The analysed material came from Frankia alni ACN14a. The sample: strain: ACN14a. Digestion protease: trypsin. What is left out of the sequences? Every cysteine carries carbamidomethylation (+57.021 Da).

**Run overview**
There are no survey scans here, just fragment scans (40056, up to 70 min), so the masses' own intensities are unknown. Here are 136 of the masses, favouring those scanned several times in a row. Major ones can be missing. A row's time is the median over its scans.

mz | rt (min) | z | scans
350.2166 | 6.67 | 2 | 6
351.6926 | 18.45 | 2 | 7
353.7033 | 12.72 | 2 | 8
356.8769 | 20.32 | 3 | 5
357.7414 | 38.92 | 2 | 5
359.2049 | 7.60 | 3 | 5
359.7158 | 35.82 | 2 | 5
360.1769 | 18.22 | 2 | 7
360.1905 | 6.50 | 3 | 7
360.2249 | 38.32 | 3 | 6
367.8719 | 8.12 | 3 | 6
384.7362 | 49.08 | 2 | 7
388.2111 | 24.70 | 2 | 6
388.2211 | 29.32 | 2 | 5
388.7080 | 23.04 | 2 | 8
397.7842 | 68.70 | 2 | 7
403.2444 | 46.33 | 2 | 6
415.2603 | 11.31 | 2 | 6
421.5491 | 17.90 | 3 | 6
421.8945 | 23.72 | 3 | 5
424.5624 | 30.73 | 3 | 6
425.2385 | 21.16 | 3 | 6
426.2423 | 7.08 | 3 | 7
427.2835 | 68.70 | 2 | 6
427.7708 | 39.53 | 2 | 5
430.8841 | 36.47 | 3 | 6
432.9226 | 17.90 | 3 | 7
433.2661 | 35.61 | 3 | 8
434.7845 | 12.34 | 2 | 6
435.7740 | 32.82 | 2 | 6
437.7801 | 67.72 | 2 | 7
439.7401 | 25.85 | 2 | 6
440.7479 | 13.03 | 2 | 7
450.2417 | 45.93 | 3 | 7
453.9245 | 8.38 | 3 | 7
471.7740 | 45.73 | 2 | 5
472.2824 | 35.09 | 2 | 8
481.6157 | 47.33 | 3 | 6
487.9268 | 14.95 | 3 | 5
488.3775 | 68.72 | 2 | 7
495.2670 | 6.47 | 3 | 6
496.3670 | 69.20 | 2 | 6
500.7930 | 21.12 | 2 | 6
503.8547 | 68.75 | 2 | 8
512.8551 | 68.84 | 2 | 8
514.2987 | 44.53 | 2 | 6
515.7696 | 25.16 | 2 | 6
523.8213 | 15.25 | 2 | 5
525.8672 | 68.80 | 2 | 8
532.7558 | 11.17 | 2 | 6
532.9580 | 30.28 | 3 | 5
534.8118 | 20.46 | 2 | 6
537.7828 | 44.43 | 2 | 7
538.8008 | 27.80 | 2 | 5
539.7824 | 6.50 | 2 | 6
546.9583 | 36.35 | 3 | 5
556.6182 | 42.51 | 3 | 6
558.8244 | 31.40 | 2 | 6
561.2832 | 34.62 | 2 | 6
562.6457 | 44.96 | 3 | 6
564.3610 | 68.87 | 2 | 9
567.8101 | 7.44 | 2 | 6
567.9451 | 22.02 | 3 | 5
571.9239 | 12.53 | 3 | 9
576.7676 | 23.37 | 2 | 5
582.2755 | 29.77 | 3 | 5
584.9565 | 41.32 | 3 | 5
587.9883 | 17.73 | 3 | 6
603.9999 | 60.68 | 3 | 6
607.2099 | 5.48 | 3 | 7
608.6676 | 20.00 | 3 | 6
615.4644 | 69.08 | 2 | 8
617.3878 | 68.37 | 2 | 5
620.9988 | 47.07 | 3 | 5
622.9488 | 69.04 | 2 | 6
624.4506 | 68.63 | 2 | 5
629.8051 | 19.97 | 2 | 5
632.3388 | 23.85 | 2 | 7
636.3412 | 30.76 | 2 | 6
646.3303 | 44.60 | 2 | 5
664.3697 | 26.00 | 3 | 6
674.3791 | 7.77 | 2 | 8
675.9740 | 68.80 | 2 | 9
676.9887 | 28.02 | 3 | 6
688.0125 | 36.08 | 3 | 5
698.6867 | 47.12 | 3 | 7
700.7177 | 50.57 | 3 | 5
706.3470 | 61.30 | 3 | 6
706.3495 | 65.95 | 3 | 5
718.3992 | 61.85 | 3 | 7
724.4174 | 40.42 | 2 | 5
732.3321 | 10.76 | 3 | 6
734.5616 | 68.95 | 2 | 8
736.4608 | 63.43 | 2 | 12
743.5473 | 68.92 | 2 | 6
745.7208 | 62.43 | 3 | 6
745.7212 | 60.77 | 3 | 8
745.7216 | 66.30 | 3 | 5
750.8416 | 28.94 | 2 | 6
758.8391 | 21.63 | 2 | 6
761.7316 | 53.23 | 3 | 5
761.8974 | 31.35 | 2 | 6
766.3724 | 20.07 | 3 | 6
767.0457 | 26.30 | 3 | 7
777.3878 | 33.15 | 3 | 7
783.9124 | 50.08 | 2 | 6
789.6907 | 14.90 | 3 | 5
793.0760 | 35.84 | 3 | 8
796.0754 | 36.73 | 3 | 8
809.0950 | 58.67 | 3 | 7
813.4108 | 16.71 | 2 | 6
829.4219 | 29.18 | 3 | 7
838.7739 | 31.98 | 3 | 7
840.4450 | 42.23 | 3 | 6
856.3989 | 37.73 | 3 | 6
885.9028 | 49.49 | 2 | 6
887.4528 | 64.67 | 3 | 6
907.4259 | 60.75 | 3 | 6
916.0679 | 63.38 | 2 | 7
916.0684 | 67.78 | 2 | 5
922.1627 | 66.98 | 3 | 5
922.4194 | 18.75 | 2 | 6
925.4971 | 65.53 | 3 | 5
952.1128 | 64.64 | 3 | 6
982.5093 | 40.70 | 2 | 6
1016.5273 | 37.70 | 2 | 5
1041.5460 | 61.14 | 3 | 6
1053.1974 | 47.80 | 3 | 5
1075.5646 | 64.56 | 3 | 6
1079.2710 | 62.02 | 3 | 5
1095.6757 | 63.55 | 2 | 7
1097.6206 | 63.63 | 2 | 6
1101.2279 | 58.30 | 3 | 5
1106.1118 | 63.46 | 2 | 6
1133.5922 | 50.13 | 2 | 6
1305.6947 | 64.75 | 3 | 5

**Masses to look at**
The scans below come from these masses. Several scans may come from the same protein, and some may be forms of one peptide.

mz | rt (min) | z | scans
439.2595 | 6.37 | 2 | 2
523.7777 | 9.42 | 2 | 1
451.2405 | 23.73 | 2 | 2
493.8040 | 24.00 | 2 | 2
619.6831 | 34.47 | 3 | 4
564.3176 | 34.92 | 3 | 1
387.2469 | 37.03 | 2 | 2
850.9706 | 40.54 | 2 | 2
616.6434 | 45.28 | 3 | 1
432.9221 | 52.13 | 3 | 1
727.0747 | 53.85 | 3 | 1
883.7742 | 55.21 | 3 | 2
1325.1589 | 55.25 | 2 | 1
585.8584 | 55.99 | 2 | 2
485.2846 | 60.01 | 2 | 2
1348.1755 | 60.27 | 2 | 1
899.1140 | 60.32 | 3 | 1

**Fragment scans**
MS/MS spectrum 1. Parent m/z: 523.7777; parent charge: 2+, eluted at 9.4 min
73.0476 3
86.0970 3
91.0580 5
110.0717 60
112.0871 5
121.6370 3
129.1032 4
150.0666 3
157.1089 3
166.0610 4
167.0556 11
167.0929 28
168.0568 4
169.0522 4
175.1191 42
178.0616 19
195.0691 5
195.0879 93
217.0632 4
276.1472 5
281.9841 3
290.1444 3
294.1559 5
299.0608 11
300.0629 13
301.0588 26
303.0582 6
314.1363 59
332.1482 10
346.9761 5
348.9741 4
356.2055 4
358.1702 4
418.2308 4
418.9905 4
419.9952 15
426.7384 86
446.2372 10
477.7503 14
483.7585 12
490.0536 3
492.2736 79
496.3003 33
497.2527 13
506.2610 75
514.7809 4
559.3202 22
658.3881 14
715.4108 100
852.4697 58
Plausible peptides: {"GHHGVLAAER": "high"}
Explained peaks:
73.0476 3 ?
86.0970 3 L/I immonium
91.0580 5 ?
110.0717 60 H immonium
112.0871 5 R-17 immonium
121.6370 3 ?
129.1032 4 ?
150.0666 3 ?
157.1089 3 y1-18
166.0610 4 ?
167.0556 11 ?
167.0929 28 a2
168.0568 4 ?
169.0522 4 ?
175.1191 42 y1
178.0616 19 ?
195.0691 5 ?
195.0879 93 b2
217.0632 4 ?
276.1472 5 ?
281.9841 3 ?
290.1444 3 ?
294.1559 5 int. HGV
299.0608 11 ?
300.0629 13 ?
301.0588 26 ?
303.0582 6 ?
314.1363 59 b3-18
332.1482 10 b3
346.9761 5 ?
348.9741 4 ?
356.2055 4 ?
358.1702 4 y3-17
418.2308 4 ?
418.9905 4 ?
419.9952 15 ?
426.7384 86 y8^2+
446.2372 10 y4
477.7503 14 ?
483.7585 12 ?
490.0536 3 ?
492.2736 79 ?
496.3003 33 ?
497.2527 13 ?
506.2610 75 ?
514.7809 4 ?
559.3202 22 y5
658.3881 14 y6
715.4108 100 y7
852.4697 58 y8

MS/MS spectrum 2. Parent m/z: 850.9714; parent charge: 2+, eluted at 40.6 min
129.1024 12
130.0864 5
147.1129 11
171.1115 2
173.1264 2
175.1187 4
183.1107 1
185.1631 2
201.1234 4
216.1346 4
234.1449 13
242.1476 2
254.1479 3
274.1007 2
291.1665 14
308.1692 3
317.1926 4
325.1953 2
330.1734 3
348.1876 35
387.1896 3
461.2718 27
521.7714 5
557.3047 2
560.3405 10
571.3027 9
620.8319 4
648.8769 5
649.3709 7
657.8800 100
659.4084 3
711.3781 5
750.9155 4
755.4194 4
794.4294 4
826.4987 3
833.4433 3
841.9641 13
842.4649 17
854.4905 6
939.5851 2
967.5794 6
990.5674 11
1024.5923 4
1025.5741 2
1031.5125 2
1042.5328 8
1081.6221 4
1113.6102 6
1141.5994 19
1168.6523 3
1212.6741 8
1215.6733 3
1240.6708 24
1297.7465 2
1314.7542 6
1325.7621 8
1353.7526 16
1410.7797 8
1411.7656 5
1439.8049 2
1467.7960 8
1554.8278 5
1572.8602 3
Plausible peptides: {"LSADPARPYAVVLGGSK": "high"}
Explained peaks:
129.1024 12 y1-18
130.0864 5 y1-17
147.1129 11 y1
171.1115 2 int. AV
173.1264 2 a2
175.1187 4 ?
183.1107 1 b2-18
185.1631 2 ?
201.1234 4 b2
216.1346 4 y2-18
234.1449 13 y2
242.1476 2 ?
254.1479 3 b3-18
274.1007 2 ?
291.1665 14 y3
308.1692 3 ?
317.1926 4 ?
325.1953 2 ?
330.1734 3 y4-18
348.1876 35 y4
387.1896 3 b4
461.2718 27 y5
521.7714 5 b10^2+
557.3047 2 ?
560.3405 10 y6
571.3027 9 b11^2+
620.8319 4 b12^2+
648.8769 5 y13-18^2+
649.3709 7 y13-17^2+
657.8800 100 y13^2+
659.4084 3 y7
711.3781 5 b7
750.9155 4 y15^2+
755.4194 4 ?
794.4294 4 y16^2+
826.4987 3 ?
833.4433 3 ?
841.9641 13 parent-18^2+
842.4649 17 parent-17^2+
854.4905 6 ?
939.5851 2 ?
967.5794 6 ?
990.5674 11 y10
1024.5923 4 ?
1025.5741 2 ?
1031.5125 2 ?
1042.5328 8 b10
1081.6221 4 ?
1113.6102 6 a11
1141.5994 19 b11
1168.6523 3 ?
1212.6741 8 a12
1215.6733 3 ?
1240.6708 24 b12
1297.7465 2 ?
1314.7542 6 y13
1325.7621 8 a13
1353.7526 16 b13
1410.7797 8 b14
1411.7656 5 y14-18
1439.8049 2 a15
1467.7960 8 b15
1554.8278 5 b16
1572.8602 3 ?

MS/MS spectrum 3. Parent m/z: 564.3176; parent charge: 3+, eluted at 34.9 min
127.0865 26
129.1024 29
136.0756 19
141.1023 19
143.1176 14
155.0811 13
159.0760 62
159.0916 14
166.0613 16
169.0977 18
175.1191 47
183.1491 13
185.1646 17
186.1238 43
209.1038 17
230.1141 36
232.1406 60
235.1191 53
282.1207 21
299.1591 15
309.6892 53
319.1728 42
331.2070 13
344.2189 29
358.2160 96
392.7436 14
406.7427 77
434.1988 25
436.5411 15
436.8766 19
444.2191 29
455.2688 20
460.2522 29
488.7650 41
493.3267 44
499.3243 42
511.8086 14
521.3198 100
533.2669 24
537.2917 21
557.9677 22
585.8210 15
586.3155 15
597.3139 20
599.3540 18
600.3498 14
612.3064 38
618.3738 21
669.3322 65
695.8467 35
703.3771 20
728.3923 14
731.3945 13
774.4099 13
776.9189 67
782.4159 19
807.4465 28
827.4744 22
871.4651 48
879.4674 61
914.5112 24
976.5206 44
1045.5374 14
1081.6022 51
Plausible peptides: {"ARPPVPPPPIGPAPDGR": "high"}
Explained peaks:
127.0865 26 int. GP-28
129.1024 29 ?
136.0756 19 ?
141.1023 19 int. PA-28
143.1176 14 ?
155.0811 13 int. GP
159.0760 62 ?
159.0916 14 ?
166.0613 16 ?
169.0977 18 int. PA
175.1191 47 y1
183.1491 13 ?
185.1646 17 ?
186.1238 43 ?
209.1038 17 ?
230.1141 36 ?
232.1406 60 y2
235.1191 53 ?
282.1207 21 ?
299.1591 15 ?
309.6892 53 b6^2+
319.1728 42 ?
331.2070 13 ?
344.2189 29 ?
358.2160 96 b7^2+
392.7436 14 ?
406.7427 77 b8^2+
434.1988 25 ?
436.5411 15 ?
436.8766 19 ?
444.2191 29 y4
455.2688 20 b9^2+
460.2522 29 ?
488.7650 41 y10^2+
493.3267 44 a5
499.3243 42 ?
511.8086 14 b10^2+
521.3198 100 b5
533.2669 24 ?
537.2917 21 y11^2+
557.9677 22 ?
585.8210 15 y12^2+
586.3155 15 ?
597.3139 20 ?
599.3540 18 ?
600.3498 14 ?
612.3064 38 y6
618.3738 21 b6
669.3322 65 y7
695.8467 35 ?
703.3771 20 ?
728.3923 14 ?
731.3945 13 ?
774.4099 13 ?
776.9189 67 ?
782.4159 19 y8
807.4465 28 ?
827.4744 22 ?
871.4651 48 ?
879.4674 61 y9
914.5112 24 ?
976.5206 44 y10
1045.5374 14 ?
1081.6022 51 ?
Probably mixed in: TGAVSGHPLPAGLVDGSR/3 at m/z 564.30, with 159.0760 b2 | 230.1141 b3 | 319.1728 y3 | 434.1988 y4 | 533.2669 y5 | 703.3771 y7 | 774.4099 y8 | 871.4651 y9 | 1045.5374 b12 | 1081.6022 y11

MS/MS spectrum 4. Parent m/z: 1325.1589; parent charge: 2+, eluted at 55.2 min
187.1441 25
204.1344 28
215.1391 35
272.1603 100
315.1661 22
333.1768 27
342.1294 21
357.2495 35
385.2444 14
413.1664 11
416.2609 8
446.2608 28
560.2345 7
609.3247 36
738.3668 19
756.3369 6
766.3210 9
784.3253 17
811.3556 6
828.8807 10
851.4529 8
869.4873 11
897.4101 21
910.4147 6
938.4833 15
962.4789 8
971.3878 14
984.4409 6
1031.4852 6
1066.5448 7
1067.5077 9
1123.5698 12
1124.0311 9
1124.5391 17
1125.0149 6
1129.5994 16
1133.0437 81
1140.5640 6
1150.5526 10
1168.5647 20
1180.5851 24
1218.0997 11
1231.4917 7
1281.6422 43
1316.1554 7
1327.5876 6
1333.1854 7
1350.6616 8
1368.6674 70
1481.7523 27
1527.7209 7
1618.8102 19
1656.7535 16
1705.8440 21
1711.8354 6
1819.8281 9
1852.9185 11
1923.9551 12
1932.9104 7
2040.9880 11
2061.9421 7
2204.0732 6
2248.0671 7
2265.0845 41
Plausible peptides: {"TLGIPEDAFSHISTGGGASLEYLEGK": "high"}
Explained peaks:
187.1441 25 a2
204.1344 28 y2
215.1391 35 b2
272.1603 100 b3
315.1661 22 y3-18
333.1768 27 y3
342.1294 21 int. PED
357.2495 35 a4
385.2444 14 b4
413.1664 11 int. PEDA
416.2609 8 ?
446.2608 28 y4
560.2345 7 int. PEDAF
609.3247 36 y5
738.3668 19 y6
756.3369 6 ?
766.3210 9 ?
784.3253 17 ?
811.3556 6 ?
828.8807 10 ?
851.4529 8 y7
869.4873 11 ?
897.4101 21 ?
910.4147 6 ?
938.4833 15 y8
962.4789 8 y19^2+
971.3878 14 ?
984.4409 6 ?
1031.4852 6 ?
1066.5448 7 y10
1067.5077 9 ?
1123.5698 12 y11
1124.0311 9 y22-18^2+
1124.5391 17 y22-18^2+ 13C
1125.0149 6 ?
1129.5994 16 ?
1133.0437 81 y22^2+
1140.5640 6 a11
1150.5526 10 b11-18
1168.5647 20 b11
1180.5851 24 y12
1218.0997 11 y24^2+
1231.4917 7 ?
1281.6422 43 b12
1316.1554 7 parent-18^2+
1327.5876 6 ?
1333.1854 7 ?
1350.6616 8 b13-18
1368.6674 70 b13
1481.7523 27 y15
1527.7209 7 ?
1618.8102 19 y16
1656.7535 16 ?
1705.8440 21 y17
1711.8354 6 b18
1819.8281 9 ?
1852.9185 11 y18
1923.9551 12 y19
1932.9104 7 ?
2040.9880 11 b21
2061.9421 7 ?
2204.0732 6 b22
2248.0671 7 y22-17
2265.0845 41 y22

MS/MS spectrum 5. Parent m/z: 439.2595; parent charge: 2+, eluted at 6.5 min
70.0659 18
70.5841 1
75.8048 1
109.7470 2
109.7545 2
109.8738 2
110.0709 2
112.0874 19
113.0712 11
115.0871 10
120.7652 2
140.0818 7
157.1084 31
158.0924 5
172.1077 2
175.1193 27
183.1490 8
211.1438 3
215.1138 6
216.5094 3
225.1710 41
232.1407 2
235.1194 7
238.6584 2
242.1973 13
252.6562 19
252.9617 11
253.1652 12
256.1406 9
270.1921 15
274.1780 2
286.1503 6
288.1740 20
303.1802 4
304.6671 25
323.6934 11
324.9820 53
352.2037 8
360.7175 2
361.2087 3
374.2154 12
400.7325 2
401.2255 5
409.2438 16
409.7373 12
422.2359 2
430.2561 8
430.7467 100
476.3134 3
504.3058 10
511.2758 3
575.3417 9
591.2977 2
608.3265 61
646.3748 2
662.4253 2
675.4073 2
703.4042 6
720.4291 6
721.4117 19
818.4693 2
Plausible peptides: {"RLPHAAGR": "high"}
Explained peaks:
70.0659 18 P immonium
70.5841 1 ?
75.8048 1 ?
109.7470 2 ?
109.7545 2 ?
109.8738 2 ?
110.0709 2 H immonium
112.0874 19 R-17 immonium
113.0712 11 ?
115.0871 10 ?
120.7652 2 ?
140.0818 7 ?
157.1084 31 y1-18
158.0924 5 y1-17
172.1077 2 ?
175.1193 27 y1
183.1490 8 int. LP-28
211.1438 3 int. LP
215.1138 6 y2-17
216.5094 3 ?
225.1710 41 ?
232.1407 2 y2
235.1194 7 int. PH
238.6584 2 ?
242.1973 13 a2
252.6562 19 b4^2+
252.9617 11 ?
253.1652 12 b2-17
256.1406 9 y5^2+
270.1921 15 b2
274.1780 2 ?
286.1503 6 y3-17
288.1740 20 b5^2+
303.1802 4 y3
304.6671 25 y6^2+
323.6934 11 b6^2+
324.9820 53 ?
352.2037 8 b7^2+
360.7175 2 ?
361.2087 3 y7^2+
374.2154 12 y4
400.7325 2 ?
401.2255 5 ?
409.2438 16 ?
409.7373 12 ?
422.2359 2 ?
430.2561 8 parent-18^2+
430.7467 100 parent-17^2+
476.3134 3 a4
504.3058 10 b4
511.2758 3 y5
575.3417 9 b5
591.2977 2 y6-17
608.3265 61 y6
646.3748 2 b6
662.4253 2 ?
675.4073 2 a7
703.4042 6 b7
720.4291 6 ?
721.4117 19 y7
818.4693 2 ?

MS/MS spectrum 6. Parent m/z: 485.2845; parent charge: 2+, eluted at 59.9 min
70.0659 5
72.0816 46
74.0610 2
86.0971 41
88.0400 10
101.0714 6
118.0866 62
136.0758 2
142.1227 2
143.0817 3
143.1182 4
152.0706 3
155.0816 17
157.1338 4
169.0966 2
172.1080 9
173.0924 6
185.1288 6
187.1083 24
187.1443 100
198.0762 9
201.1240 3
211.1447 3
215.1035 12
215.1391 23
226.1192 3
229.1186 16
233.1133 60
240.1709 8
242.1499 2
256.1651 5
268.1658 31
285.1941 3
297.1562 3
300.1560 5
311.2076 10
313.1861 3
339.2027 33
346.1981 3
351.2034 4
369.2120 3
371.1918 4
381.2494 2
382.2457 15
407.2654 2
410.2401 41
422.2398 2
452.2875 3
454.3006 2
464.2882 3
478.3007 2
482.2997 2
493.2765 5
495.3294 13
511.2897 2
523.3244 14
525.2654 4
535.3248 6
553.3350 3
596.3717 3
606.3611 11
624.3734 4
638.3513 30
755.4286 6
Plausible peptides: {"TLPGLAALDV": "high"}
Explained peaks:
70.0659 5 P immonium
72.0816 46 V immonium
74.0610 2 a1
86.0971 41 L/I immonium
88.0400 10 D immonium
101.0714 6 ?
118.0866 62 y1
136.0758 2 ?
142.1227 2 ?
143.0817 3 int. AA
143.1182 4 ?
152.0706 3 ?
155.0816 17 int. PG
157.1338 4 int. LA-28
169.0966 2 ?
172.1080 9 ?
173.0924 6 ?
185.1288 6 int. LA
187.1083 24 ?
187.1443 100 a2
198.0762 9 ?
201.1240 3 int. LD-28
211.1447 3 int. LP
215.1035 12 y2-18
215.1391 23 b2
226.1192 3 ?
229.1186 16 int. LD
233.1133 60 y2
240.1709 8 ?
242.1499 2 int. GLA
256.1651 5 int. LAA
268.1658 31 int. LPG
285.1941 3 ?
297.1562 3 ?
300.1560 5 int. ALD
311.2076 10 ?
313.1861 3 int. GLAA
339.2027 33 int. PGLA
346.1981 3 y3
351.2034 4 b4-18
369.2120 3 b4
371.1918 4 int. AALD
381.2494 2 int. LPGL
382.2457 15 ?
407.2654 2 ?
410.2401 41 int. PGLAA
422.2398 2 ?
452.2875 3 ?
454.3006 2 a5
464.2882 3 b5-18
478.3007 2 ?
482.2997 2 b5
493.2765 5 ?
495.3294 13 ?
511.2897 2 ?
523.3244 14 int. PGLAAL
525.2654 4 ?
535.3248 6 b6-18
553.3350 3 b6
596.3717 3 ?
606.3611 11 b7-18
624.3734 4 b7
638.3513 30 ?
755.4286 6 y8

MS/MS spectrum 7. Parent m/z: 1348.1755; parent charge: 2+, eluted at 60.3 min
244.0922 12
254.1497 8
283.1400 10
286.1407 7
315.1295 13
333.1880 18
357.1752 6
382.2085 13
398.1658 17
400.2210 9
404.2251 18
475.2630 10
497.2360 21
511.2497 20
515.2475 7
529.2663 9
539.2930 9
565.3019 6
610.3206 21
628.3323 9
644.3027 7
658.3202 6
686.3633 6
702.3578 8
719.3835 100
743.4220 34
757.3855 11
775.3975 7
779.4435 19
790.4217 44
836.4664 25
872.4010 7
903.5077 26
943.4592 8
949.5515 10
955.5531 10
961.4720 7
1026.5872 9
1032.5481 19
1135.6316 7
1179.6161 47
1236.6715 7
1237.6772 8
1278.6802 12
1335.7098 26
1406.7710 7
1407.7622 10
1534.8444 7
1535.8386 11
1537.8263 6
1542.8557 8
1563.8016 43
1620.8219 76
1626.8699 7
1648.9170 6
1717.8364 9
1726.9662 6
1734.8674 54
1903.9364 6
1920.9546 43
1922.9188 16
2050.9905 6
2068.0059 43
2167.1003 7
Plausible peptides: {"LDGAATVFWNGPMGVFELAPFAAGTR": "high"}
Explained peaks:
244.0922 12 int. DGA
254.1497 8 ?
283.1400 10 ?
286.1407 7 b3
315.1295 13 int. DGAA
333.1880 18 y3
357.1752 6 b4
382.2085 13 ?
398.1658 17 ?
400.2210 9 ?
404.2251 18 y4
475.2630 10 y5
497.2360 21 ?
511.2497 20 b6-18
515.2475 7 ?
529.2663 9 b6
539.2930 9 ?
565.3019 6 ?
610.3206 21 b7-18
628.3323 9 b7
644.3027 7 ?
658.3202 6 ?
686.3633 6 ?
702.3578 8 y7-17
719.3835 100 y7
743.4220 34 ?
757.3855 11 b8-18
775.3975 7 b8
779.4435 19 ?
790.4217 44 y8
836.4664 25 ?
872.4010 7 ?
903.5077 26 y9
943.4592 8 b9-18
949.5515 10 ?
955.5531 10 ?
961.4720 7 b9
1026.5872 9 ?
1032.5481 19 y10
1135.6316 7 ?
1179.6161 47 y11
1236.6715 7 ?
1237.6772 8 ?
1278.6802 12 y12
1335.7098 26 y13
1406.7710 7 ?
1407.7622 10 ?
1534.8444 7 ?
1535.8386 11 ?
1537.8263 6 ?
1542.8557 8 ?
1563.8016 43 y15
1620.8219 76 y16
1626.8699 7 ?
1648.9170 6 ?
1717.8364 9 y17-17
1726.9662 6 ?
1734.8674 54 y17
1903.9364 6 y18-17
1920.9546 43 y18
1922.9188 16 ?
2050.9905 6 y19-17
2068.0059 43 y19
2167.1003 7 y20

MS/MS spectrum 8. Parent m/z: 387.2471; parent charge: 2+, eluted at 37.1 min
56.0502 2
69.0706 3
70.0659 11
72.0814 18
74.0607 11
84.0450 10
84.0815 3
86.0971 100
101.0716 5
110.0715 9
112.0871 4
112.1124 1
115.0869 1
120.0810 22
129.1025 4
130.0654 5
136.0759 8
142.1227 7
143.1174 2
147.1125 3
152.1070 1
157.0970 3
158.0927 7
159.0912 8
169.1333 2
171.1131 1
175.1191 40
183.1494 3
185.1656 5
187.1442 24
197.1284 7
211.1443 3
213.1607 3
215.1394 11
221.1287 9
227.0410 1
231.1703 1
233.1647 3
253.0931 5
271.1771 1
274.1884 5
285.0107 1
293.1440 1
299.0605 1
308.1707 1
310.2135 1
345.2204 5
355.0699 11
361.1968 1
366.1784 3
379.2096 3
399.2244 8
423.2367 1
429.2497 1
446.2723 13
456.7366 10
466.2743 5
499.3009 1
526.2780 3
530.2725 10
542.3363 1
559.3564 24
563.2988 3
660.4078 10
Plausible peptides: {"ITLTGLR": "high"}
Explained peaks:
56.0502 2 ?
69.0706 3 ?
70.0659 11 ?
72.0814 18 ?
74.0607 11 T immonium
84.0450 10 ?
84.0815 3 ?
86.0971 100 L/I immonium
101.0716 5 ?
110.0715 9 ?
112.0871 4 R-17 immonium
112.1124 1 ?
115.0869 1 ?
120.0810 22 ?
129.1025 4 ?
130.0654 5 ?
136.0759 8 ?
142.1227 7 ?
143.1174 2 int. GL-28
147.1125 3 ?
152.1070 1 ?
157.0970 3 ?
158.0927 7 y1-17
159.0912 8 ?
169.1333 2 ?
171.1131 1 int. GL
175.1191 40 y1
183.1494 3 ?
185.1656 5 ?
187.1442 24 a2
197.1284 7 b2-18
211.1443 3 ?
213.1607 3 ?
215.1394 11 b2
221.1287 9 ?
227.0410 1 ?
231.1703 1 ?
233.1647 3 ?
253.0931 5 ?
271.1771 1 y2-17
274.1884 5 ?
285.0107 1 ?
293.1440 1 ?
299.0605 1 ?
308.1707 1 ?
310.2135 1 b3-18
345.2204 5 ?
355.0699 11 ?
361.1968 1 ?
366.1784 3 ?
379.2096 3 ?
399.2244 8 ?
423.2367 1 ?
429.2497 1 y4-17
446.2723 13 y4
456.7366 10 ?
466.2743 5 ?
499.3009 1 ?
526.2780 3 ?
530.2725 10 ?
542.3363 1 ?
559.3564 24 y5
563.2988 3 ?
660.4078 10 y6

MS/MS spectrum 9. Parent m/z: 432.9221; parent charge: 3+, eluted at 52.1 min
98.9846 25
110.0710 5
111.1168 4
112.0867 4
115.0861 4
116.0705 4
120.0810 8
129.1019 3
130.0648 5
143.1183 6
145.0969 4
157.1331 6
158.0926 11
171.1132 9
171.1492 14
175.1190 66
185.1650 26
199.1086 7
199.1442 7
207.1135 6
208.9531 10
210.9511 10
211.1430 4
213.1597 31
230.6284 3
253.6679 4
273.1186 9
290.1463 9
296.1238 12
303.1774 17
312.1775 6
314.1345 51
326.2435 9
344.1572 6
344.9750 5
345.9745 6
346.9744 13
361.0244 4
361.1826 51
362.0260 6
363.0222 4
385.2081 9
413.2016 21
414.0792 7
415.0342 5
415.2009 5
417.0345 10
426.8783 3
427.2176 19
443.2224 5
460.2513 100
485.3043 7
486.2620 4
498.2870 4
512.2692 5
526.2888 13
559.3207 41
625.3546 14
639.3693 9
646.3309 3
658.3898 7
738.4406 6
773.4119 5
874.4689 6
Plausible peptides: {"IVLPTDVVVADR": "high"}
Explained peaks:
98.9846 25 ?
110.0710 5 ?
111.1168 4 ?
112.0867 4 R-17 immonium
115.0861 4 ?
116.0705 4 ?
120.0810 8 ?
129.1019 3 ?
130.0648 5 ?
143.1183 6 int. VA-28
145.0969 4 ?
157.1331 6 ?
158.0926 11 y1-17
171.1132 9 int. VA
171.1492 14 int. VV-28
175.1190 66 y1
185.1650 26 a2
199.1086 7 int. PT
199.1442 7 int. VV
207.1135 6 ?
208.9531 10 ?
210.9511 10 ?
211.1430 4 int. LP
213.1597 31 b2
230.6284 3 y4^2+
253.6679 4 ?
273.1186 9 y2-17
290.1463 9 y2
296.1238 12 int. PTD-18
303.1774 17 ?
312.1775 6 ?
314.1345 51 int. PTD
326.2435 9 b3
344.1572 6 y3-17
344.9750 5 ?
345.9745 6 ?
346.9744 13 ?
361.0244 4 ?
361.1826 51 y3
362.0260 6 ?
363.0222 4 ?
385.2081 9 int. VVAD
413.2016 21 int. PTDV
414.0792 7 ?
415.0342 5 ?
415.2009 5 ?
417.0345 10 ?
426.8783 3 ?
427.2176 19 int. LPTD
443.2224 5 y4-17
460.2513 100 y4
485.3043 7 ?
486.2620 4 y9^2+
498.2870 4 ?
512.2692 5 int. PTDVV
526.2888 13 ?
559.3207 41 y5
625.3546 14 ?
639.3693 9 b6
646.3309 3 ?
658.3898 7 y6
738.4406 6 b7
773.4119 5 y7
874.4689 6 y8

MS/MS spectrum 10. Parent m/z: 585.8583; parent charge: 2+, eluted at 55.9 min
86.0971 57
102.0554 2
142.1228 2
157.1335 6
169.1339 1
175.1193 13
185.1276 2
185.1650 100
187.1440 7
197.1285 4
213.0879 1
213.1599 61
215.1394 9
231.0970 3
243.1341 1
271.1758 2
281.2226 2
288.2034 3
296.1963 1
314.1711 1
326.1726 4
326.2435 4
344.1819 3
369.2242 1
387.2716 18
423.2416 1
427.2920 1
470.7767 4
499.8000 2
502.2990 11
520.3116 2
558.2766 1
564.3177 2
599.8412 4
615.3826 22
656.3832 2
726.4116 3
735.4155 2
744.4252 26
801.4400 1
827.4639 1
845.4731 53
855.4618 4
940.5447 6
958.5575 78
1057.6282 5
Plausible peptides: {"LVLTELDVLR": "high"}
Explained peaks:
86.0971 57 L/I immonium
102.0554 2 E immonium
142.1228 2 ?
157.1335 6 ?
169.1339 1 ?
175.1193 13 y1
185.1276 2 ?
185.1650 100 a2
187.1440 7 int. LT-28
197.1285 4 int. LT-18
213.0879 1 int. TE-18
213.1599 61 b2
215.1394 9 int. LT
231.0970 3 int. TE
243.1341 1 int. EL
271.1758 2 y2-17
281.2226 2 ?
288.2034 3 y2
296.1963 1 ?
314.1711 1 ?
326.1726 4 int. LTE-18
326.2435 4 b3
344.1819 3 int. LTE
369.2242 1 ?
387.2716 18 y3
423.2416 1 y7^2+
427.2920 1 b4
470.7767 4 y8-18^2+
499.8000 2 ?
502.2990 11 y4
520.3116 2 y9-18^2+
558.2766 1 ?
564.3177 2 ?
599.8412 4 ?
615.3826 22 y5
656.3832 2 ?
726.4116 3 y6-18
735.4155 2 ?
744.4252 26 y6
801.4400 1 ?
827.4639 1 y7-18
845.4731 53 y7
855.4618 4 ?
940.5447 6 y8-18
958.5575 78 y8
1057.6282 5 y9

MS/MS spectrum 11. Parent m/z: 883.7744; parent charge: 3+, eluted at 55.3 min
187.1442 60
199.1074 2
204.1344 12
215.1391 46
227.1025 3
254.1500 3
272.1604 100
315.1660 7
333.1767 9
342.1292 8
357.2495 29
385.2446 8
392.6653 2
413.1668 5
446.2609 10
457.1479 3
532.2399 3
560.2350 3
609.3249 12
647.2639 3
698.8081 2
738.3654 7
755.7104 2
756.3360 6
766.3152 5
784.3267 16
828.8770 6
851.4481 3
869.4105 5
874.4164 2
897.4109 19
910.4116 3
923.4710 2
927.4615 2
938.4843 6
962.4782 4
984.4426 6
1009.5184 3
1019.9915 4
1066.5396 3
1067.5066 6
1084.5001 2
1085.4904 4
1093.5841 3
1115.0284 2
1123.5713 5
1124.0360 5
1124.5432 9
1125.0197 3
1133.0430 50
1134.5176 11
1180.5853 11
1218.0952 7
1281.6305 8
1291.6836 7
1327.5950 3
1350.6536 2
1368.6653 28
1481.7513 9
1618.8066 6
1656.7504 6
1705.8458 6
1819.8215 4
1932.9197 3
Same neutral mass as scan 4, at another charge and at about the same time. The peaks in common include that scan's y11, y12, y15, y16, y17, y19^2+, y22^2+ and y24^2+.
Plausible peptides: {"TLGIPEDAFSHISTGGGASLEYLEGK": "high"}
Explained peaks:
187.1442 60 a2
199.1074 2 int. PE-28
204.1344 12 y2
215.1391 46 b2
227.1025 3 int. PE
254.1500 3 b3-18
272.1604 100 b3
315.1660 7 y3-18
333.1767 9 y3
342.1292 8 int. PED
357.2495 29 a4
385.2446 8 b4
392.6653 2 ?
413.1668 5 int. PEDA
446.2609 10 y4
457.1479 3 ?
532.2399 3 ?
560.2350 3 int. PEDAF
609.3249 12 y5
647.2639 3 int. PEDAFS
698.8081 2 ?
738.3654 7 y6
755.7104 2 ?
756.3360 6 ?
766.3152 5 ?
784.3267 16 ?
828.8770 6 ?
851.4481 3 y7
869.4105 5 ?
874.4164 2 ?
897.4109 19 ?
910.4116 3 ?
923.4710 2 ?
927.4615 2 ?
938.4843 6 y8
962.4782 4 y19^2+
984.4426 6 ?
1009.5184 3 y9
1019.9915 4 y20^2+
1066.5396 3 y10
1067.5066 6 ?
1084.5001 2 y21^2+
1085.4904 4 ?
1093.5841 3 ?
1115.0284 2 ?
1123.5713 5 y11
1124.0360 5 y22-18^2+
1124.5432 9 y22-18^2+ 13C
1125.0197 3 ?
1133.0430 50 y22^2+
1134.5176 11 ?
1180.5853 11 y12
1218.0952 7 y24^2+
1281.6305 8 ?
1291.6836 7 ?
1327.5950 3 ?
1350.6536 2 b13-18
1368.6653 28 b13
1481.7513 9 y15
1618.8066 6 y16
1656.7504 6 ?
1705.8458 6 y17
1819.8215 4 ?
1932.9197 3 ?

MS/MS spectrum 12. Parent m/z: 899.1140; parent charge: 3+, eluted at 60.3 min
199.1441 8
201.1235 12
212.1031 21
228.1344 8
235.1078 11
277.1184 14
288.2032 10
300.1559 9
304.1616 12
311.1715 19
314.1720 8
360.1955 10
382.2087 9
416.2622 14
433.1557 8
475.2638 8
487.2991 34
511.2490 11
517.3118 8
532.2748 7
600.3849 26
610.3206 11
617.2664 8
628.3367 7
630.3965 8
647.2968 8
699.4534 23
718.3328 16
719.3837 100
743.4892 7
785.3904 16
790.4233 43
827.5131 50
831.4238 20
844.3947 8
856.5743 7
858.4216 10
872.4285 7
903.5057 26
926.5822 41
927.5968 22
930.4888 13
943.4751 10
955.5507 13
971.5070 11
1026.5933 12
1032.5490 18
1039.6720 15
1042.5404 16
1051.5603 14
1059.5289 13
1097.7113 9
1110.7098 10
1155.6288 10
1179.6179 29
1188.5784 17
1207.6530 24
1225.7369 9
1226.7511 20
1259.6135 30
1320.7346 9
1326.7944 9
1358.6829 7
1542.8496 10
The same neutral mass as scan 7, at another charge and at about the same time. Shared peaks include scan 7's b7, y5, y7, y8, y9, y10 and y11.
Plausible peptides: {"LDGAATVFWNGPMGVFELAPFAAGTR": "fairly high"}
Explained peaks:
199.1441 8 ?
201.1235 12 a2
212.1031 21 ?
228.1344 8 ?
235.1078 11 ?
277.1184 14 ?
288.2032 10 ?
300.1559 9 ?
304.1616 12 ?
311.1715 19 ?
314.1720 8 ?
360.1955 10 y7^2+
382.2087 9 ?
416.2622 14 ?
433.1557 8 ?
475.2638 8 y5
487.2991 34 ?
511.2490 11 b6-18
517.3118 8 ?
532.2748 7 ?
600.3849 26 ?
610.3206 11 b7-18
617.2664 8 ?
628.3367 7 b7
630.3965 8 ?
647.2968 8 ?
699.4534 23 ?
718.3328 16 ?
719.3837 100 y7
743.4892 7 ?
785.3904 16 ?
790.4233 43 y8
827.5131 50 ?
831.4238 20 ?
844.3947 8 ?
856.5743 7 ?
858.4216 10 ?
872.4285 7 ?
903.5057 26 y9
926.5822 41 ?
927.5968 22 ?
930.4888 13 ?
943.4751 10 b9-18
955.5507 13 ?
971.5070 11 ?
1026.5933 12 ?
1032.5490 18 y10
1039.6720 15 ?
1042.5404 16 ?
1051.5603 14 ?
1059.5289 13 ?
1097.7113 9 ?
1110.7098 10 ?
1155.6288 10 ?
1179.6179 29 y11
1188.5784 17 ?
1207.6530 24 ?
1225.7369 9 ?
1226.7511 20 ?
1259.6135 30 ?
1320.7346 9 ?
1326.7944 9 ?
1358.6829 7 ?
1542.8496 10 ?
Probably mixed in: VVDSGADTLLAITDTDALVQVLAQLR/3 at m/z 899.83, with 199.1441 b2 | 288.2032 y2 | 314.1720 b3 | 416.2622 y3 | 487.2991 y4 | 600.3849 y5 | 699.4534 y6 | 827.5131 y7 | 858.4216 b9 | 926.5822 y8 | 971.5070 b10 | 1042.5404 b11 | 1155.6288 b12 | 1542.8496 y14

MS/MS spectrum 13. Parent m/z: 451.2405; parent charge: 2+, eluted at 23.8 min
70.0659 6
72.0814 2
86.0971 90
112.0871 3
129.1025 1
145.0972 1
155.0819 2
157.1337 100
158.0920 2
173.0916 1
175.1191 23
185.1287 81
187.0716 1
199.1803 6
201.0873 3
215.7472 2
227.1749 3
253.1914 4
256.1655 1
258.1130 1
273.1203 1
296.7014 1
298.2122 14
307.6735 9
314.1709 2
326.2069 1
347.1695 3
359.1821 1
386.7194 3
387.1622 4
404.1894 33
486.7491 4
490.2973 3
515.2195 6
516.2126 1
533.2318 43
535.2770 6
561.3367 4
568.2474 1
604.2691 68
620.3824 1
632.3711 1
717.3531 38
Plausible peptides: {"ALLAEGGDR": "high"}
Explained peaks:
70.0659 6 ?
72.0814 2 ?
86.0971 90 L/I immonium
112.0871 3 R-17 immonium
129.1025 1 ?
145.0972 1 ?
155.0819 2 ?
157.1337 100 a2
158.0920 2 y1-17
173.0916 1 int. AE-28
175.1191 23 y1
185.1287 81 b2
187.0716 1 int. EG
199.1803 6 int. LL-28
201.0873 3 int. AE
215.7472 2 ?
227.1749 3 int. LL
253.1914 4 ?
256.1655 1 ?
258.1130 1 y5-18^2+
273.1203 1 y2-17
296.7014 1 ?
298.2122 14 b3
307.6735 9 ?
314.1709 2 int. LAE
326.2069 1 ?
347.1695 3 y3
359.1821 1 y7^2+
386.7194 3 ?
387.1622 4 y4-17
404.1894 33 y4
486.7491 4 ?
490.2973 3 ?
515.2195 6 y5-18
516.2126 1 ?
533.2318 43 y5
535.2770 6 ?
561.3367 4 ?
568.2474 1 ?
604.2691 68 y6
620.3824 1 ?
632.3711 1 ?
717.3531 38 y7

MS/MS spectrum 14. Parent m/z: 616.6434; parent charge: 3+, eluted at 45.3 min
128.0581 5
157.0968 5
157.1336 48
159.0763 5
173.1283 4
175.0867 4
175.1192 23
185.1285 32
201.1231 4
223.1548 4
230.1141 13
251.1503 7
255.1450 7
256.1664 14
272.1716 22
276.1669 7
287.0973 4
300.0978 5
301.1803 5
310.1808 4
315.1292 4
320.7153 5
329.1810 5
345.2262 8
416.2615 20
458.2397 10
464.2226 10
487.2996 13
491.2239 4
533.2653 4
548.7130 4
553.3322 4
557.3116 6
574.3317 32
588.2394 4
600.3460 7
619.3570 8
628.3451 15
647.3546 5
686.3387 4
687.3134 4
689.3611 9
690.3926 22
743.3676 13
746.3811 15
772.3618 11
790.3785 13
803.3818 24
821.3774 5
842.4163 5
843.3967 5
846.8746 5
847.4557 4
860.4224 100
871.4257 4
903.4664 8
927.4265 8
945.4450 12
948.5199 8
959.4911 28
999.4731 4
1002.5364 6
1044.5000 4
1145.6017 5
Plausible peptides: {"AIAAGDGFSVVGGGDSAAAVR": "fairly high"}
Explained peaks:
128.0581 5 ?
157.0968 5 int. VG
157.1336 48 a2
159.0763 5 int. SA
173.1283 4 ?
175.0867 4 ?
175.1192 23 y1
185.1285 32 b2
201.1231 4 ?
223.1548 4 ?
230.1141 13 int. SAA
251.1503 7 ?
255.1450 7 ?
256.1664 14 b3
272.1716 22 ?
276.1669 7 ?
287.0973 4 int. GGGD
300.0978 5 ?
301.1803 5 ?
310.1808 4 ?
315.1292 4 int. AAGD
320.7153 5 ?
329.1810 5 ?
345.2262 8 y3
416.2615 20 y4
458.2397 10 ?
464.2226 10 ?
487.2996 13 y5
491.2239 4 ?
533.2653 4 ?
548.7130 4 ?
553.3322 4 ?
557.3116 6 ?
574.3317 32 y6
588.2394 4 ?
600.3460 7 ?
619.3570 8 ?
628.3451 15 ?
647.3546 5 ?
686.3387 4 ?
687.3134 4 ?
689.3611 9 y7
690.3926 22 ?
743.3676 13 ?
746.3811 15 y8
772.3618 11 b9-18
790.3785 13 b9
803.3818 24 ?
821.3774 5 ?
842.4163 5 y10-18
843.3967 5 y10-17
846.8746 5 ?
847.4557 4 ?
860.4224 100 y10
871.4257 4 b10-18
903.4664 8 ?
927.4265 8 ?
945.4450 12 ?
948.5199 8 ?
959.4911 28 y11
999.4731 4 ?
1002.5364 6 ?
1044.5000 4 ?
1145.6017 5 y13

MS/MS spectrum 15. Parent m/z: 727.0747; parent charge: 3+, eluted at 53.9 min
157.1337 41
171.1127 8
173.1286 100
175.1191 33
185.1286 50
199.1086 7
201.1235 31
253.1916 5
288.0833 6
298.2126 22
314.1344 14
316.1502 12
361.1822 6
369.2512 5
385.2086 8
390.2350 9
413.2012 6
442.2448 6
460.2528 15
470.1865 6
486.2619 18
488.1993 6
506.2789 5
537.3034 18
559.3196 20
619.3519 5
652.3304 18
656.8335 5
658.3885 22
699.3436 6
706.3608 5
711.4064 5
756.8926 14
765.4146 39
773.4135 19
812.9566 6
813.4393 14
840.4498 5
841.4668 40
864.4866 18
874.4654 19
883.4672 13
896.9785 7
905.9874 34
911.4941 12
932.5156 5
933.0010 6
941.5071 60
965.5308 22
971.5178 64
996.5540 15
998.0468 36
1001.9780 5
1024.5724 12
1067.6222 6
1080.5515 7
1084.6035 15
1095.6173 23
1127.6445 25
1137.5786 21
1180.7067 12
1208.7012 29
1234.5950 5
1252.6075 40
Compared with scan 9, the neutral mass is about 882.46 Da heavier. Shared peaks include that scan's y1, y3, y4, y5, y6, y7, y8 and y9^2+. Moved by the same mass: that scan's b2 to 1095.6173 (b11 here), b3 to 1208.7012 (b12 here).
Plausible peptides: {"ALLAEGGDRIVLPTDVVVADR": "high"}
Explained peaks:
157.1337 41 a2
171.1127 8 int. VA
173.1286 100 ?
175.1191 33 y1
185.1286 50 b2
199.1086 7 int. PT
201.1235 31 ?
253.1916 5 ?
288.0833 6 ?
298.2126 22 b3
314.1344 14 int. PTD
316.1502 12 int. TDV
361.1822 6 y3
369.2512 5 b4
385.2086 8 int. VVAD
390.2350 9 ?
413.2012 6 int. PTDV
442.2448 6 y4-18
460.2528 15 y4
470.1865 6 ?
486.2619 18 y9^2+
488.1993 6 ?
506.2789 5 ?
537.3034 18 b6-18
559.3196 20 y5
619.3519 5 ?
652.3304 18 ?
656.8335 5 ?
658.3885 22 y6
699.3436 6 ?
706.3608 5 ?
711.4064 5 ?
756.8926 14 ?
765.4146 39 ?
773.4135 19 y7
812.9566 6 y15^2+
813.4393 14 ?
840.4498 5 ?
841.4668 40 y16^2+
864.4866 18 ?
874.4654 19 y8
883.4672 13 b9
896.9785 7 y17-18^2+
905.9874 34 y17^2+
911.4941 12 ?
932.5156 5 ?
933.0010 6 y18-17^2+
941.5071 60 y18^2+
965.5308 22 ?
971.5178 64 y9
996.5540 15 b10
998.0468 36 y19^2+
1001.9780 5 ?
1024.5724 12 ?
1067.6222 6 a11
1080.5515 7 ?
1084.6035 15 y10
1095.6173 23 b11
1127.6445 25 ?
1137.5786 21 ?
1180.7067 12 a12
1208.7012 29 b12
1234.5950 5 ?
1252.6075 40 ?

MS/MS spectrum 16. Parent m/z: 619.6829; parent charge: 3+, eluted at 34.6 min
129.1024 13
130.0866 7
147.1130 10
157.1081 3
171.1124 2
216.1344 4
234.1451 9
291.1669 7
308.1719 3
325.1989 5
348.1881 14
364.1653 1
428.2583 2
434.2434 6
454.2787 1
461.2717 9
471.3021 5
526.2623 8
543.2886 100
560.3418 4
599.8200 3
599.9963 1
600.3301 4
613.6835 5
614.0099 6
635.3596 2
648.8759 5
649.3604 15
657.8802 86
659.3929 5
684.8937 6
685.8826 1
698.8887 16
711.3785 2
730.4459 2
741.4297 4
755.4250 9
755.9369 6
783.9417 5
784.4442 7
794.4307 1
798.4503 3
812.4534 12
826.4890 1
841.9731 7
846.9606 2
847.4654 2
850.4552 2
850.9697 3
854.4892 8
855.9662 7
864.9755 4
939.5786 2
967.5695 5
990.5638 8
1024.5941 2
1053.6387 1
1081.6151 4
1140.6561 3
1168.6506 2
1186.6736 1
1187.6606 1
Against scan 2, the neutral mass is about 156.10 Da heavier. The peaks in common include scan 2's y2, y3, y4, y5, y6, y10, y13^2+ and y16^2+. Moved by the same mass, divided by the ion's charge: scan 2's b4 to 543.2886 (b5 here), b10^2+ to 599.8200 (b11^2+ here), b11^2+ to 649.3604 (b12^2+ here), b12^2+ to 698.8887 (b13^2+ here).
Plausible peptides: {"RLSADPARPYAVVLGGSK": "high"}
Explained peaks:
129.1024 13 y1-18
130.0866 7 y1-17
147.1130 10 y1
157.1081 3 ?
171.1124 2 int. AV
216.1344 4 y2-18
234.1451 9 y2
291.1669 7 y3
308.1719 3 ?
325.1989 5 int. PAR
348.1881 14 y4
364.1653 1 ?
428.2583 2 b4
434.2434 6 b8^2+
454.2787 1 ?
461.2717 9 y5
471.3021 5 ?
526.2623 8 b5-17
543.2886 100 b5
560.3418 4 y6
599.8200 3 b11^2+
599.9963 1 ?
600.3301 4 ?
613.6835 5 parent-18^3+
614.0099 6 parent-17^3+
635.3596 2 ?
648.8759 5 y13-18^2+
649.3604 15 b12^2+
657.8802 86 y13^2+
659.3929 5 ?
684.8937 6 ?
685.8826 1 ?
698.8887 16 b13^2+
711.3785 2 b7
730.4459 2 y8
741.4297 4 ?
755.4250 9 b14^2+
755.9369 6 ?
783.9417 5 b15^2+
784.4442 7 b15^2+ 13C
794.4307 1 y16^2+
798.4503 3 ?
812.4534 12 b16^2+
826.4890 1 ?
841.9731 7 y17-18^2+
846.9606 2 b17-18^2+
847.4654 2 b17-18^2+ 13C
850.4552 2 b8-17
850.9697 3 y17^2+
854.4892 8 ?
855.9662 7 b17^2+
864.9755 4 ?
939.5786 2 ?
967.5695 5 ?
990.5638 8 y10
1024.5941 2 ?
1053.6387 1 ?
1081.6151 4 ?
1140.6561 3 ?
1168.6506 2 ?
1186.6736 1 ?
1187.6606 1 ?

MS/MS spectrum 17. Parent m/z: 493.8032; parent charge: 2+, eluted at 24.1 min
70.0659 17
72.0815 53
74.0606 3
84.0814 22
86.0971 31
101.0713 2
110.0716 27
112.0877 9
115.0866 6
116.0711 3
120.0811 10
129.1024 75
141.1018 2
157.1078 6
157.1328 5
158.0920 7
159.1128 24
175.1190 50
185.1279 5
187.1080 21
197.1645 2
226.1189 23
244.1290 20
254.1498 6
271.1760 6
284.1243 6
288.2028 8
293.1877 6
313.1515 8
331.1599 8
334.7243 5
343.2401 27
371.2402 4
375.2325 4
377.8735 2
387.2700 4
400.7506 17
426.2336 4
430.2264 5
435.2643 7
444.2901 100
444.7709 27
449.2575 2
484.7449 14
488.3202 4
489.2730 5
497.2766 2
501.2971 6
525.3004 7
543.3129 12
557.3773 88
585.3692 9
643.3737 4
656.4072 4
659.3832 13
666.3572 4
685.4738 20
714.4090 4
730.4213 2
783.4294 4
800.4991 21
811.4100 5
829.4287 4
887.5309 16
Plausible peptides: {"VSDKLGVIR": "high"}
Explained peaks:
70.0659 17 ?
72.0815 53 V immonium
74.0606 3 ?
84.0814 22 K-17 immonium
86.0971 31 L/I immonium
101.0713 2 ?
110.0716 27 ?
112.0877 9 R-17 immonium
115.0866 6 ?
116.0711 3 ?
120.0811 10 ?
129.1024 75 ?
141.1018 2 ?
157.1078 6 y1-18
157.1328 5 ?
158.0920 7 y1-17
159.1128 24 a2
175.1190 50 y1
185.1279 5 ?
187.1080 21 b2
197.1645 2 ?
226.1189 23 ?
244.1290 20 int. DK
254.1498 6 ?
271.1760 6 y2-17
284.1243 6 b3-18
288.2028 8 y2
293.1877 6 ?
313.1515 8 int. SDK-18
331.1599 8 int. SDK
334.7243 5 y6-17^2+
343.2401 27 y6^2+
371.2402 4 ?
375.2325 4 ?
377.8735 2 ?
387.2700 4 y3
400.7506 17 y7^2+
426.2336 4 ?
430.2264 5 b4
435.2643 7 y8-18^2+
444.2901 100 y4
444.7709 27 ?
449.2575 2 ?
484.7449 14 ?
488.3202 4 ?
489.2730 5 ?
497.2766 2 ?
501.2971 6 ?
525.3004 7 b5-18
543.3129 12 b5
557.3773 88 y5
585.3692 9 ?
643.3737 4 ?
656.4072 4 ?
659.3832 13 ?
666.3572 4 ?
685.4738 20 y6
714.4090 4 ?
730.4213 2 ?
783.4294 4 ?
800.4991 21 y7
811.4100 5 ?
829.4287 4 ?
887.5309 16 y8

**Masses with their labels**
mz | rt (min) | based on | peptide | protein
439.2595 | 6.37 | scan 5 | RLPHAAGR | pgk
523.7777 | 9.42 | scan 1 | GHHGVLAAER | folB
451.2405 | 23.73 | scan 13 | ALLAEGGDR | pgk
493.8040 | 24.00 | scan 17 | VSDKLGVIR | pgk
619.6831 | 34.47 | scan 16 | RLSADPARPYAVVLGGSK | pgk
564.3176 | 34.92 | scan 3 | ARPPVPPPPIGPAPDGR | folB
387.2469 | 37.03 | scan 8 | ITLTGLR | folB
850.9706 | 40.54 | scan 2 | LSADPARPYAVVLGGSK | pgk
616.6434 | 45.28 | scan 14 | AIAAGDGFSVVGGGDSAAAVR | pgk
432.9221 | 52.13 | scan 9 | IVLPTDVVVADR | pgk
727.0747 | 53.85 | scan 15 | ALLAEGGDRIVLPTDVVVADR | pgk
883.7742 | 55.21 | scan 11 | TLGIPEDAFSHISTGGGASLEYLEGK | pgk
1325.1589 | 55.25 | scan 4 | TLGIPEDAFSHISTGGGASLEYLEGK | pgk
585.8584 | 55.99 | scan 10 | LVLTELDVLR | pgk
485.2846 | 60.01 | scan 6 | TLPGLAALDV | pgk
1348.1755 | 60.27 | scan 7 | LDGAATVFWNGPMGVFELAPFAAGTR | pgk
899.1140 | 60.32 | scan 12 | LDGAATVFWNGPMGVFELAPFAAGTR | pgk

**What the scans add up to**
- Scans 1, 3 and 8: 3 peptides of 7,8-dihydroneopterin aldolase (folB, Q0RB56). These scans cover residues 14-20, 23-32 and 127-143 of its 143 residues.
- Scans 2, 4, 5, 6, 7, 9, 10, 11, 12, 13, 14, 15, 16 and 17: 12 peptides of Phosphoglycerate kinase (pgk, Q0RH06). These scans cover residues 172-216, 258-278, 314-339 and 344-400 of its 400 residues.